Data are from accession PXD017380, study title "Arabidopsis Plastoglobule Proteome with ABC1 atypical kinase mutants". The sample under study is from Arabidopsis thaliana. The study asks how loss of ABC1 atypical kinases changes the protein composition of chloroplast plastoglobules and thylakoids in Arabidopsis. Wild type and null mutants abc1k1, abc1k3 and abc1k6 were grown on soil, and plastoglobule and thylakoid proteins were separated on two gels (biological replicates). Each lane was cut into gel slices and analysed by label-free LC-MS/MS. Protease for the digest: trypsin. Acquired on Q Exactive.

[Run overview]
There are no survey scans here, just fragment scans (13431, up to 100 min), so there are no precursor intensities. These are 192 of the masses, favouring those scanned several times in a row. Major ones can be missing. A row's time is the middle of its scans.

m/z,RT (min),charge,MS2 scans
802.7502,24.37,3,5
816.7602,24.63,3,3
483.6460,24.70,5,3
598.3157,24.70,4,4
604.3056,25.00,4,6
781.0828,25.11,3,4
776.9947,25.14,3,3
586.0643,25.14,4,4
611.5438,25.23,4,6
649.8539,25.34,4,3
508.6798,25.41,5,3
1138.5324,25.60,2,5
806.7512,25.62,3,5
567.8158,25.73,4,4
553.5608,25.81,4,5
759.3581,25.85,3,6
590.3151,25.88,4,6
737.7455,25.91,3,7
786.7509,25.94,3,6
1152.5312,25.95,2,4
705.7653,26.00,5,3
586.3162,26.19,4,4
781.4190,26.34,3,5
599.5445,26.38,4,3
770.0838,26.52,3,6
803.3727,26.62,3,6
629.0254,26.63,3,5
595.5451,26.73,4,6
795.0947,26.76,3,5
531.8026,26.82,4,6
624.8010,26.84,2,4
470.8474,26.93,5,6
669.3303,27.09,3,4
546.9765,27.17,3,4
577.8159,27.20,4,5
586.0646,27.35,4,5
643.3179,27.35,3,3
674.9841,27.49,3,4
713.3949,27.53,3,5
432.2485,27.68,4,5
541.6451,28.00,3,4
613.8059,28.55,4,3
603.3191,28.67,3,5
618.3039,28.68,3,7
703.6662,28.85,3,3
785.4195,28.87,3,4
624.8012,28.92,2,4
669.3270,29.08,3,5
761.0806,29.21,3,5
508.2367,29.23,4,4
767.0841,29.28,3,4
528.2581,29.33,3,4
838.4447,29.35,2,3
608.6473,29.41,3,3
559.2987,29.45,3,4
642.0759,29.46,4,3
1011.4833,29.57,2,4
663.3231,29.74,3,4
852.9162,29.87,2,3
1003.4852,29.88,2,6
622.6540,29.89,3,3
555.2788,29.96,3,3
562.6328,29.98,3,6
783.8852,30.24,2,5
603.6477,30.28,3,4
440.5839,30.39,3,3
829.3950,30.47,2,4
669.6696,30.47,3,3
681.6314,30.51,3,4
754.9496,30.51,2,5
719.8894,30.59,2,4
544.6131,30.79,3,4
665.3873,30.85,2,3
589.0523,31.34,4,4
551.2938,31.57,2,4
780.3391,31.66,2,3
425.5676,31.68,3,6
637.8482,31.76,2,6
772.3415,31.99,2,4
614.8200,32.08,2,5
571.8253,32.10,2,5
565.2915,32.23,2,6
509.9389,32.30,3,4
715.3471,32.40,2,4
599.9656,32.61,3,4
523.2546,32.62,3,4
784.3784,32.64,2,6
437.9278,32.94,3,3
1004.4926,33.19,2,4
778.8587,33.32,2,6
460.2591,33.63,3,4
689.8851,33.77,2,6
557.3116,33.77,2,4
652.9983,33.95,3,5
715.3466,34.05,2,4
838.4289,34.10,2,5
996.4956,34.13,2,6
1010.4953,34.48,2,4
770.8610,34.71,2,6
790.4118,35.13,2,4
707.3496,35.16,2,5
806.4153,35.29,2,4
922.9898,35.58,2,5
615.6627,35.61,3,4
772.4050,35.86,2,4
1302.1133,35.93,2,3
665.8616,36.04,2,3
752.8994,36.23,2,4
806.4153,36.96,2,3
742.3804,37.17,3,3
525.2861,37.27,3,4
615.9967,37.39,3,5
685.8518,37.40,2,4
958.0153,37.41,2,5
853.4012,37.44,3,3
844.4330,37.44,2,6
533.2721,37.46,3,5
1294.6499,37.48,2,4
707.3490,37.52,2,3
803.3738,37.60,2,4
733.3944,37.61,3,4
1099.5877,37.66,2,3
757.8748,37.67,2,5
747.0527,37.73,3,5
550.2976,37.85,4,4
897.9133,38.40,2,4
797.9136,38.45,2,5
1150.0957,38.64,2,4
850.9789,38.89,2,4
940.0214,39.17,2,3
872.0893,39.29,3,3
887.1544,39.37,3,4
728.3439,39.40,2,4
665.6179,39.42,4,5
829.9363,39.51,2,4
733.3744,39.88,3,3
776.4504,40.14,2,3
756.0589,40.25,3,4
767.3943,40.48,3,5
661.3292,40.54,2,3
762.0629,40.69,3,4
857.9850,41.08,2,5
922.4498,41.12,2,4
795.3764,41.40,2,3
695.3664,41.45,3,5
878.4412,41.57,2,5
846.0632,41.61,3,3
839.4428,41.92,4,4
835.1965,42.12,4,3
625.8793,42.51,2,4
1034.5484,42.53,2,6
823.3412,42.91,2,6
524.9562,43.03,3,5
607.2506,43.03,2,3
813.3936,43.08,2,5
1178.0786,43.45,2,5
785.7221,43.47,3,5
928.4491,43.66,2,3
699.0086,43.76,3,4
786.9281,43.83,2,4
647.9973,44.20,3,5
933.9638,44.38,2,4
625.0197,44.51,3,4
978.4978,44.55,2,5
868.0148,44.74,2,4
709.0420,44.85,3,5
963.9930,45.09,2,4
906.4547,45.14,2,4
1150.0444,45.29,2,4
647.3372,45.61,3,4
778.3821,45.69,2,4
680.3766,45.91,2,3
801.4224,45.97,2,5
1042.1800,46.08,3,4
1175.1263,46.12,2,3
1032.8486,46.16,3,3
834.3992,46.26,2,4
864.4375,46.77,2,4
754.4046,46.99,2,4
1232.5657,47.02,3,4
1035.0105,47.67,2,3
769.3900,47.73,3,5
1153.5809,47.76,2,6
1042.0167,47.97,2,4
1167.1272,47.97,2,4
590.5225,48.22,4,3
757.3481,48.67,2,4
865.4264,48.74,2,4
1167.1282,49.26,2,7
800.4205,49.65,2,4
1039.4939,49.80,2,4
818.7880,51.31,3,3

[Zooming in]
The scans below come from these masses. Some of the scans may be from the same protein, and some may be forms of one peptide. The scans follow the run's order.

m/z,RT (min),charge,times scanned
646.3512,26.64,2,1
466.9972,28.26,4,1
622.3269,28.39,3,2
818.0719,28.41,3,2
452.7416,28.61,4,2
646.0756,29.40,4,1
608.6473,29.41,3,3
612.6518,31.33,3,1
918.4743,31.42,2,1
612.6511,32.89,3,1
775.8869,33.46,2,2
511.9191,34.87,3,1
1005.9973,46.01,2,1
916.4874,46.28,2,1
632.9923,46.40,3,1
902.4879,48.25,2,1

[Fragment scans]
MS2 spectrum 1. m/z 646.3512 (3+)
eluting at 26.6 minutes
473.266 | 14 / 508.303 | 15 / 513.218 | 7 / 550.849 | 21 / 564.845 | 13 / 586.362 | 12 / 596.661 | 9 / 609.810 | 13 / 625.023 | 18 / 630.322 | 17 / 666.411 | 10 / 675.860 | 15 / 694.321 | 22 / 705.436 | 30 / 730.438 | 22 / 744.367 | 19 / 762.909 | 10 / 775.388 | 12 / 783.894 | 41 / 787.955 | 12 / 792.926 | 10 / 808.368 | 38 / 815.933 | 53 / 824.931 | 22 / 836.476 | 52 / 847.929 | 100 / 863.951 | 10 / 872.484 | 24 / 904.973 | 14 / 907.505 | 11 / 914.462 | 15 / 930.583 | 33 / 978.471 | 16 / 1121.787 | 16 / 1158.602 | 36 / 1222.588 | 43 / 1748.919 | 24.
Ions assigned:
b9++ 508.303
b10++ 564.845
b5+ 586.362
y6-CH4SO+ 630.322
y6+ 694.321
y7-CH4SO+ 744.367
y14++ 783.894
y7+ 808.368
y15-CH4SO++ 815.933
b15++ 824.931
y15++ 847.929
y9+ 978.471
y11-CH4SO+ 1158.602
y11+ 1222.588
Match: KIKTDKPFGINGSM(ox)DLR as its M+1 isotope (very high, 99%)

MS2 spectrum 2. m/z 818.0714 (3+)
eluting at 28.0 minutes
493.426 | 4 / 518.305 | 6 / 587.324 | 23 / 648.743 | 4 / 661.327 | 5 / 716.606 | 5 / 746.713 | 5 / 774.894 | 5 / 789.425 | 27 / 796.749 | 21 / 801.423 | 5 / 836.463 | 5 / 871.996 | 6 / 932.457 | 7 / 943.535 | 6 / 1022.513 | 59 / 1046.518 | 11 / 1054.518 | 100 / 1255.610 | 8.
Ions assigned:
y5+ 518.305
y11++ 587.324
y8+ 789.425
y18++ 932.457
y20-CH4SO++ 1022.513
y20++ 1054.518
Match: TDKPFGINGSM(ox)DLRDGVDASGRK (low, 60%)

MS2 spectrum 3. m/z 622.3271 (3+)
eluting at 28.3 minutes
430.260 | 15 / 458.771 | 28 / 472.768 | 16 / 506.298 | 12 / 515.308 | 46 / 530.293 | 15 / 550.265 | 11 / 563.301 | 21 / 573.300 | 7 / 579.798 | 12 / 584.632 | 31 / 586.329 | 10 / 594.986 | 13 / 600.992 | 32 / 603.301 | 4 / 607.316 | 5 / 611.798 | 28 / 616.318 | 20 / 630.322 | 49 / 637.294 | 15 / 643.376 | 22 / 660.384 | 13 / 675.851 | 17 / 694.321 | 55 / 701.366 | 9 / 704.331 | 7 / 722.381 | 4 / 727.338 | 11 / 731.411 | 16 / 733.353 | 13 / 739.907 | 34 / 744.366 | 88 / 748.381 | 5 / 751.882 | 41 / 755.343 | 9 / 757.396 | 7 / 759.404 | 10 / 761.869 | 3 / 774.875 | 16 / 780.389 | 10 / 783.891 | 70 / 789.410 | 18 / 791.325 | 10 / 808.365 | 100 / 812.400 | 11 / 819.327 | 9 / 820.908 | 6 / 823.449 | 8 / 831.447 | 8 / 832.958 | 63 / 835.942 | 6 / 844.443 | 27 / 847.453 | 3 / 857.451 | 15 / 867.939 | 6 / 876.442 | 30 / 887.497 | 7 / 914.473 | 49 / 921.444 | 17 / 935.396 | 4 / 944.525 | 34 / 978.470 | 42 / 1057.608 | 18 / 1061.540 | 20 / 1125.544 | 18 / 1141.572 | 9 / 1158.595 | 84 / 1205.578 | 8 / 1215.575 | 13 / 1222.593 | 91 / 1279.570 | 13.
Ions assigned:
b8++ 472.768
internal-K(cam)TDK 530.293
y4+ 550.265
y5-CH4SO+ 573.300
y11-CH4SO++ 579.798
y15+++ 584.632
b10++ 586.329
parent-CH4SO+++ 600.992
y11++ 611.798
parent-H2O+++ 616.318
y6-CH4SO+ 630.322
y5+ 637.294
b5+ 643.376
y12++ 675.851
y6+ 694.321
y13-CH4SO++ 701.366
y13++ 733.353
y7-CH4SO+ 744.366
y14-CH4SO++ 751.882
y14-H2O++ 774.875
b14-H2O++ 780.389
y14++ 783.891
y7-NH3+ 791.325
y7+ 808.365
y15-CH4SO++ 844.443
y8-CH4SO+ 857.451
y15-NH3++ 867.939
y15++ 876.442
b7+ 887.497
y9-CH4SO+ 914.473
y8+ 921.444
b8+ 944.525
y9+ 978.470
b9+ 1057.608
y10-CH4SO+ 1061.540
y10+ 1125.544
y11-CH4SO+ 1158.595
y11-NH3+ 1205.578
y11+ 1222.593
Match: IK(cam)TDKPFGINGSM(ox)DLR (moderate, 70%)

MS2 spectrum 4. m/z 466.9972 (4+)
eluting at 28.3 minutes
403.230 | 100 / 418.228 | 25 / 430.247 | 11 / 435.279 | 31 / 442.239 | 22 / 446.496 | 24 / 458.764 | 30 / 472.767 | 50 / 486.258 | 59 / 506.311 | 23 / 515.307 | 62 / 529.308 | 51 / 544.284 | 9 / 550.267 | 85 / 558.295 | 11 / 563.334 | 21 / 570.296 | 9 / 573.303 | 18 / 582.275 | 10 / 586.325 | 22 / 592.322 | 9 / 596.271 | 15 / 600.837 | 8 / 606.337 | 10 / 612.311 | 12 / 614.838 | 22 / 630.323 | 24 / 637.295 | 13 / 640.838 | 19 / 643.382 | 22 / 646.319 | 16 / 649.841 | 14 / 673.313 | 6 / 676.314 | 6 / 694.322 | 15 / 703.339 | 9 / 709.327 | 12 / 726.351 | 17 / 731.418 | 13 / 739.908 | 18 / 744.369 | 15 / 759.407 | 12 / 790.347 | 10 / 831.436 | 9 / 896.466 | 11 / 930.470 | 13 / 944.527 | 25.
Ions assigned:
y3+ 403.230
internal-K(cam)PF 430.247
b8++ 472.767
b9++ 529.308
y4+ 550.267
y5-CH4SO+ 573.303
b10++ 586.325
b11-NH3++ 606.337
b11++ 614.838
y6-CH4SO+ 630.323
y5+ 637.295
b5+ 643.382
b12-NH3++ 649.841
y6-H2O+ 676.314
y6+ 694.322
y7-CH4SO+ 744.369
y7-H2O+ 790.347
b8+ 944.527
Match: IKTDK(cam)PFGINGSM(ox)DLR (very low, 15%) or IK(cam)TDKPFGINGSM(ox)DLR (very low, 15%)

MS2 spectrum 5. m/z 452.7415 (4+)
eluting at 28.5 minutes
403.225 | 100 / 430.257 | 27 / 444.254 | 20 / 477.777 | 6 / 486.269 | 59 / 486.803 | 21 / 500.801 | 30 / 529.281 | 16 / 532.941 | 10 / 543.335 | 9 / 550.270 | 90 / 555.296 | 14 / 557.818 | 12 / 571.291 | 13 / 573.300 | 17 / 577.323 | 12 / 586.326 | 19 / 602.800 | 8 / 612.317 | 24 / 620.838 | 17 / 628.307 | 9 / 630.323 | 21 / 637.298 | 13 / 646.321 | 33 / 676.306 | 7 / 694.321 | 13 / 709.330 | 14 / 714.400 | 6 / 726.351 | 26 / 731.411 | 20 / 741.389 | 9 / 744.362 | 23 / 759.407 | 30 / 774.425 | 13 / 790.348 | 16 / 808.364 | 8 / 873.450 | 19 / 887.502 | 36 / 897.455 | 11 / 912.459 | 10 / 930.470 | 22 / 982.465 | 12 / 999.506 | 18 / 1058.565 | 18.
Ions assigned:
b8++ 444.254
y4-CH4SO+ 486.269
b9++ 500.801
internal-PFGIN 529.281
y4+ 550.270
b10++ 557.818
y5-CH4SO+ 573.300
b11-H2O++ 577.323
b11++ 586.326
y11-H2O++ 602.800
b12-H2O++ 620.838
y6-CH4SO+ 630.323
y5+ 637.298
y6-H2O+ 676.306
y6+ 694.321
y7-CH4SO+ 744.362
y7-H2O+ 790.348
y7+ 808.364
b8+ 887.502
Match: IKTDKPFGINGSM(ox)DLR (high, 90%)

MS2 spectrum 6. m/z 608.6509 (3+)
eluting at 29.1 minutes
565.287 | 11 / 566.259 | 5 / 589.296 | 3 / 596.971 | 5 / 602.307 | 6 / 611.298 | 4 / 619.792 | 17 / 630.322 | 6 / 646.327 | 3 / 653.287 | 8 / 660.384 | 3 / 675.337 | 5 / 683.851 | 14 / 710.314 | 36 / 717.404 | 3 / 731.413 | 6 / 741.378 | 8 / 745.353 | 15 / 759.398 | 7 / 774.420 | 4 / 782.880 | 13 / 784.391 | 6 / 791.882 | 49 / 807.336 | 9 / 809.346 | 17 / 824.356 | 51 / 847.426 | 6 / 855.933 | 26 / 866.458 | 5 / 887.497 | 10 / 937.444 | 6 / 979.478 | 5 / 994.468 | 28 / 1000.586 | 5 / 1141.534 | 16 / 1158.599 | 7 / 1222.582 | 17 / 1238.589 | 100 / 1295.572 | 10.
Compared with scan 5, this peptide measures about 15.99 Da heavier. Recurring here: that scan's b8+. Moved by the same mass: scan 5's y4+ to 566.259, y5+ to 653.287, y6+ to 710.314, y7+ to 824.356.
Ions assigned:
y4+ 566.259
y11++ 619.792
y5+ 653.287
y12-NH3++ 675.337
y12++ 683.851
y6+ 710.314
y14-H2O++ 782.880
y14++ 791.882
y7-NH3+ 807.336
y7+ 824.356
y15-NH3++ 847.426
y15++ 855.933
b8+ 887.497
y8+ 937.444
y9+ 994.468
b9+ 1000.586
y10+ 1141.534
y11+ 1238.589
Match: IKTDKPFGINGSM(diox)DLR (high, 85%)

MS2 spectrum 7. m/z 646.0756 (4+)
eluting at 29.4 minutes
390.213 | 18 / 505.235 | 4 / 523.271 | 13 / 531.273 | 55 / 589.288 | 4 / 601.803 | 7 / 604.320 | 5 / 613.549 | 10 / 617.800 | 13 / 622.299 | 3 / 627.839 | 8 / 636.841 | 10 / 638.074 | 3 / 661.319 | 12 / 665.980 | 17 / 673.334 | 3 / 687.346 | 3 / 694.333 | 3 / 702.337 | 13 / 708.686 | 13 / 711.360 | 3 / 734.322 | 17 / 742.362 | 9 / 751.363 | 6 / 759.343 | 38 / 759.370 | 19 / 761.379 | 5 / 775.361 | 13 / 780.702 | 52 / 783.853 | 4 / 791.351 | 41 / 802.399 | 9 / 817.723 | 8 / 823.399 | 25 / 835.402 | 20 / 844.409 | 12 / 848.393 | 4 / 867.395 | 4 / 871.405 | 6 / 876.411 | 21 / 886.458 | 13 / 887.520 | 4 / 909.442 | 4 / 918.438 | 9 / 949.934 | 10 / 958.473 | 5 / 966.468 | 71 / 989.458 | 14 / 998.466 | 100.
Ions assigned:
y4+ 390.213
y5+ 505.235
y10++ 523.271
y23++++ 617.800
y7+ 661.319
y19+++ 665.980
y20+++ 708.686
b13++ 711.360
y14++ 734.322
y22+++ 780.702
y15++ 791.351
y23+++ 823.399
y17-H2O++ 867.395
y17++ 876.411
y18++ 949.934
y19-H2O++ 989.458
y19++ 998.466
Match: IKTDKPFGINGSM(diox)DLRDGVDASGR (high, 85%)

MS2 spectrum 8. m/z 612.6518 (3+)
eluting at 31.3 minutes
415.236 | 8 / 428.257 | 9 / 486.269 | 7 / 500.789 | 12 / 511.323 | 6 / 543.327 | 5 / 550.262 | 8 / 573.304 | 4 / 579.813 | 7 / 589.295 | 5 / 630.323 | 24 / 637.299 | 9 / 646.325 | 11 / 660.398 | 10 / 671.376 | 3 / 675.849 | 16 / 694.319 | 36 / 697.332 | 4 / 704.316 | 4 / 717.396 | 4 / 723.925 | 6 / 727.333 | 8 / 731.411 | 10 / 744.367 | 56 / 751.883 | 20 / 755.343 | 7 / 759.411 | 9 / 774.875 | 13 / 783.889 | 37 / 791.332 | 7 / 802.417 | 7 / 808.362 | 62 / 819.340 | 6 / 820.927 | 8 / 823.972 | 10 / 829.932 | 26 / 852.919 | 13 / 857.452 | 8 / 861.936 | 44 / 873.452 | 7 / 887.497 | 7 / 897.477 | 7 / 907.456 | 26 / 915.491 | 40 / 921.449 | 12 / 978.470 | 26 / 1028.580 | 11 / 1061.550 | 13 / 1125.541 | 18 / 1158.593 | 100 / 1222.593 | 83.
Compared with scan 5, this peptide measures about 28.00 Da heavier. Recurring here: that scan's y4+, y5+, y6+ and y7+. Shifted by that mass: that scan's b8+ to 915.491.
Ions assigned:
internal-PFGI 415.236
y4-CH4SO+ 486.269
y4+ 550.262
y5-CH4SO+ 573.304
y6-CH4SO+ 630.323
y5+ 637.299
y12++ 675.849
y6+ 694.319
y7-CH4SO+ 744.367
y14-CH4SO++ 751.883
b14++ 774.875
y14++ 783.889
y7-NH3+ 791.332
y7+ 808.362
y15-CH4SO++ 829.932
y15-H2O++ 852.919
y8-CH4SO+ 857.452
y15++ 861.936
a8+ 887.497
b8-H2O+ 897.477
b8+ 915.491
y8+ 921.449
y9+ 978.470
b9+ 1028.580
y10+ 1125.541
y11-CH4SO+ 1158.593
y11+ 1222.593
Match: IK(fo)TDKPFGINGSM(ox)DLR (high, 85%)

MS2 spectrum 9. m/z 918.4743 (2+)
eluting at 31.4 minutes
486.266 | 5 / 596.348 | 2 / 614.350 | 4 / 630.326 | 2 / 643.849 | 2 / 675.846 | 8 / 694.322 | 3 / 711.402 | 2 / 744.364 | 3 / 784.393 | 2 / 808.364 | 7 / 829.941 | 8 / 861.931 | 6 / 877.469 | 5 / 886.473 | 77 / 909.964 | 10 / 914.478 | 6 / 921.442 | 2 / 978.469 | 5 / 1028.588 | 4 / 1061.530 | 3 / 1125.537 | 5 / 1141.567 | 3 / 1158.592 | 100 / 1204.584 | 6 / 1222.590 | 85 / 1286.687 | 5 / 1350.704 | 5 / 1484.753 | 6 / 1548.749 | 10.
Ions assigned:
y4-CH4SO+ 486.266
b5-H2O+ 596.348
b5+ 614.350
y6-CH4SO+ 630.326
b12++ 643.849
y12++ 675.846
y6+ 694.322
b6+ 711.402
y7-CH4SO+ 744.364
y7+ 808.364
y15++ 861.931
parent-CH4SO++ 886.473
parent-NH3++ 909.964
y9-CH4SO+ 914.478
y8+ 921.442
y9+ 978.469
b9+ 1028.588
y10+ 1125.537
y11-CH4SO+ 1158.592
y11-H2O+ 1204.584
y11+ 1222.590
b12+ 1286.687
y12+ 1350.704
b14+ 1548.749
Match: IK(fo)TDKPFGINGSM(ox)DLR (very low, 35%) or IKT(fo)DKPFGINGSM(ox)DLR (very low, 30%) or (fo)-IKTDKPFGINGSM(ox)DLR (very low, 20%)

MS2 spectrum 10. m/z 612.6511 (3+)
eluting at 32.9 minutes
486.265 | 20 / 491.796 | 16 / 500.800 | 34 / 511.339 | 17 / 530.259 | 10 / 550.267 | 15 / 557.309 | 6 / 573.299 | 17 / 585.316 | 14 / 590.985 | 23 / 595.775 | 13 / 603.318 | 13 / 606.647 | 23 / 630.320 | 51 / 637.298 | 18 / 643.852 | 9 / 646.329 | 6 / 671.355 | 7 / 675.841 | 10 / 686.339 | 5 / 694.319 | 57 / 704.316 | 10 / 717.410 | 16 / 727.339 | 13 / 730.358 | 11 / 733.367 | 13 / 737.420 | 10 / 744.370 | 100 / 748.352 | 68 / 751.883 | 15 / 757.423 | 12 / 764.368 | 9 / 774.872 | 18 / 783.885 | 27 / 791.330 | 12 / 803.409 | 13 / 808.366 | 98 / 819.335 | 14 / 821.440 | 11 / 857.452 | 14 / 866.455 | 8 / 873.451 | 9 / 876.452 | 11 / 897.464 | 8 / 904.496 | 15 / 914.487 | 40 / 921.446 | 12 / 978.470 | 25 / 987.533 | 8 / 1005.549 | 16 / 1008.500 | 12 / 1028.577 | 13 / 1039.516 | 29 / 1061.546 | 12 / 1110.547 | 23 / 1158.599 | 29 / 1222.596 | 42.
Ions assigned:
b4+ 486.265
y4+ 550.267
y5-CH4SO+ 573.299
parent-H2O+++ 606.647
y6-CH4SO+ 630.320
y5+ 637.298
b12++ 643.852
y12++ 675.841
y6+ 694.319
y13++ 733.367
y7-CH4SO+ 744.370
y14-CH4SO++ 751.883
b14++ 774.872
y14++ 783.885
y7-NH3+ 791.330
y7+ 808.366
y8-CH4SO+ 857.452
y8+ 921.446
y9+ 978.470
b9+ 1028.577
y10-CH4SO+ 1061.546
y11-CH4SO+ 1158.599
y11+ 1222.596
Match: IK(fo)TDKPFGINGSM(ox)DLR (low, 50%) or (fo)-IKTDKPFGINGSM(ox)DLR (low, 40%)

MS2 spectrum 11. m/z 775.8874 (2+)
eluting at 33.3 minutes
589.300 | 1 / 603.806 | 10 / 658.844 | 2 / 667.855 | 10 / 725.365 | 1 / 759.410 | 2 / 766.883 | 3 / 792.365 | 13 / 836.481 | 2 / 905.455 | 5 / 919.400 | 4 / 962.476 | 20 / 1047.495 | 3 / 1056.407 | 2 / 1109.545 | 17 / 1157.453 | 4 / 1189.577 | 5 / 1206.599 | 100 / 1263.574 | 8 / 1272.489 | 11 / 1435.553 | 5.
Ions assigned:
b5+ 589.300
y11++ 603.806
y12-H2O++ 658.844
y12++ 667.855
y13++ 725.365
b7+ 759.410
parent-H2O++ 766.883
y7+ 792.365
y8+ 905.455
y9+ 962.476
y10+ 1109.545
y11-NH3+ 1189.577
y11+ 1206.599
b12+ 1263.574
Match: TDKPFGINGSMDLR (very high, 99%)

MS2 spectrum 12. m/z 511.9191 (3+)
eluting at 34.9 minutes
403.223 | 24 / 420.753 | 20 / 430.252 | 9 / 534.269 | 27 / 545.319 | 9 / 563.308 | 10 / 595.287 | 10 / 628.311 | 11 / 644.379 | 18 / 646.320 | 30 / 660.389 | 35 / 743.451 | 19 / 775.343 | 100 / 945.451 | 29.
Ions assigned:
y3+ 403.223
y4+ 534.269
y11++ 595.287
b6-H2O+ 628.311
b6+ 646.320
y7+ 775.343
y9+ 945.451
Match: TDKPFGIN(-nh3)GSMDLR (very low, 35%)

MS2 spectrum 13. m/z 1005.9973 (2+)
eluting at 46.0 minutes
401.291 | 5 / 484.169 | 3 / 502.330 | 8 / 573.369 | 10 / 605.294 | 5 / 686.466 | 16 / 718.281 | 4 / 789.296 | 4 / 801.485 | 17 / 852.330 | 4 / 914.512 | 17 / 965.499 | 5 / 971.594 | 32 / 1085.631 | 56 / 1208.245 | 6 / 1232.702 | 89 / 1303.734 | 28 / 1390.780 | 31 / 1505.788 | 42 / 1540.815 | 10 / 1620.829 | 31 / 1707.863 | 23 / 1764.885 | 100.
Ions assigned:
y3+ 401.291
y4+ 502.330
y5+ 573.369
y6+ 686.466
y7+ 801.485
y9+ 971.594
y10+ 1085.631
y11+ 1232.702
y12+ 1303.734
y13+ 1390.780
y14+ 1505.788
y15+ 1620.829
y16+ 1707.863
y17+ 1764.885
Match: M(ox)VGSDDSAFNGLDLATLIR (very high, 99%)

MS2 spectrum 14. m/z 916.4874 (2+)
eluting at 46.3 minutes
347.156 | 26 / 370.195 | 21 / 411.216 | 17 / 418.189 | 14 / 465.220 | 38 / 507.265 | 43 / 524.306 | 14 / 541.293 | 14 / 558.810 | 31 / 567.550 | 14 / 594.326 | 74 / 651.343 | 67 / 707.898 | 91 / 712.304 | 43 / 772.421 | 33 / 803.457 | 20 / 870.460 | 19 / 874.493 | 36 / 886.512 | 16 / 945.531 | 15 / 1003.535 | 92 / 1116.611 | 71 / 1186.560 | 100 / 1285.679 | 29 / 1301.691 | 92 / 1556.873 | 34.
Ions assigned:
y3+ 347.156
y4+ 418.189
b3+ 465.220
internal-PLAEI 524.306
b9++ 558.810
b10++ 594.326
b11++ 651.343
b12++ 707.898
b6+ 803.457
b7+ 874.493
b8+ 1003.535
b9+ 1116.611
b11+ 1301.691
b14+ 1556.873
Match: FVW(diox)KPLAEIANLAAQE (high, 85%)

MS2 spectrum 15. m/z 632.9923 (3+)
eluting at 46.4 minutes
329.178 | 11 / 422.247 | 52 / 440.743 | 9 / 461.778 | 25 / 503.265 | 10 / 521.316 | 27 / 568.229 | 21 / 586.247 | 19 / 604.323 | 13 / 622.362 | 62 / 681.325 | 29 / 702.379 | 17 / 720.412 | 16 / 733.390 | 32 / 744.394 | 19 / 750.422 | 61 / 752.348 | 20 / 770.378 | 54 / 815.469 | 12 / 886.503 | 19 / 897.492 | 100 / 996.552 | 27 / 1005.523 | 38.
Ions assigned:
y4+ 422.247
y8-NH3++ 440.743
y5+ 521.316
b5-H2O+ 568.229
b5+ 586.247
y6+ 622.362
b6-H2O+ 681.325
y7-NH3+ 733.390
y7+ 750.422
b7-H2O+ 752.348
b7+ 770.378
y8+ 897.492
y9+ 996.552
Match: EEAQQLAMVFQTVGAFK (very high, 99%)

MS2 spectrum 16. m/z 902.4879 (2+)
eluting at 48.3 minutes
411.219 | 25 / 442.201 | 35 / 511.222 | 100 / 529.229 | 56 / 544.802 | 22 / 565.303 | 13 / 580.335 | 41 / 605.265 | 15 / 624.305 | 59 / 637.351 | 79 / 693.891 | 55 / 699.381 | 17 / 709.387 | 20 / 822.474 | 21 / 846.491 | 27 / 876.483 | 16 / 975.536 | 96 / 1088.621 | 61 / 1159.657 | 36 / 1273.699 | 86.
Ions assigned:
b9++ 544.802
b10++ 580.335
b11++ 637.351
b12++ 693.891
b7+ 846.491
b8+ 975.536
b9+ 1088.621
b10+ 1159.657
b11+ 1273.699
Match: FVW(kyn)KPLAEIANLAAQE (very low, 35%)

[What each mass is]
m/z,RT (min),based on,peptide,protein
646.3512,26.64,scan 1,KIKTDKPFGINGSM(ox)DLR as its M+1 isotope,PSBR
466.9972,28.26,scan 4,IKTDK(cam)PFGINGSM(ox)DLR (only a guess),"PSBR, if the peptide is right"
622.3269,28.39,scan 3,IK(cam)TDKPFGINGSM(ox)DLR (uncertain),"PSBR, if the peptide is right"
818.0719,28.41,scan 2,TDKPFGINGSM(ox)DLRDGVDASGRK (uncertain),"PSBR, if the peptide is right"
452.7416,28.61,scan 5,IKTDKPFGINGSM(ox)DLR,PSBR
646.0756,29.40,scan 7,IKTDKPFGINGSM(diox)DLRDGVDASGR,PSBR
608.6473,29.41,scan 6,IKTDKPFGINGSM(diox)DLR,PSBR
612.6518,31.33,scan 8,IK(fo)TDKPFGINGSM(ox)DLR,PSBR
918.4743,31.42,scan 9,IK(fo)TDKPFGINGSM(ox)DLR (site uncertain),PSBR
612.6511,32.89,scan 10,IK(fo)TDKPFGINGSM(ox)DLR (site uncertain),PSBR
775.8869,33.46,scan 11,TDKPFGINGSMDLR,PSBR
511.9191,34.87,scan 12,TDKPFGIN(-nh3)GSMDLR (only a guess),"PSBR, if the peptide is right"
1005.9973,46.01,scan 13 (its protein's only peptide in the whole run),M(ox)VGSDDSAFNGLDLATLIR,Uncharacterized protein (Q9LT18) (rests on one peptide)
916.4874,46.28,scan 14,FVW(diox)KPLAEIANLAAQE,ndhN
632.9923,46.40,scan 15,EEAQQLAMVFQTVGAFK,Large ribosomal subunit protein bL9c (A0A7G2EQ94)
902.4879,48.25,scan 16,FVW(kyn)KPLAEIANLAAQE (only a guess),"ndhN, if the peptide is right"

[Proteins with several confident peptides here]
- Scans 1, 5, 6, 7, 8, 9, 10 and 11: 4 peptides of Photosystem II 10 kDa polypeptide, chloroplastic (PSBR, P27202). These scans cover residues 46-70 of its 140 residues. Scans 2, 3, 4 and 12 may belong here too.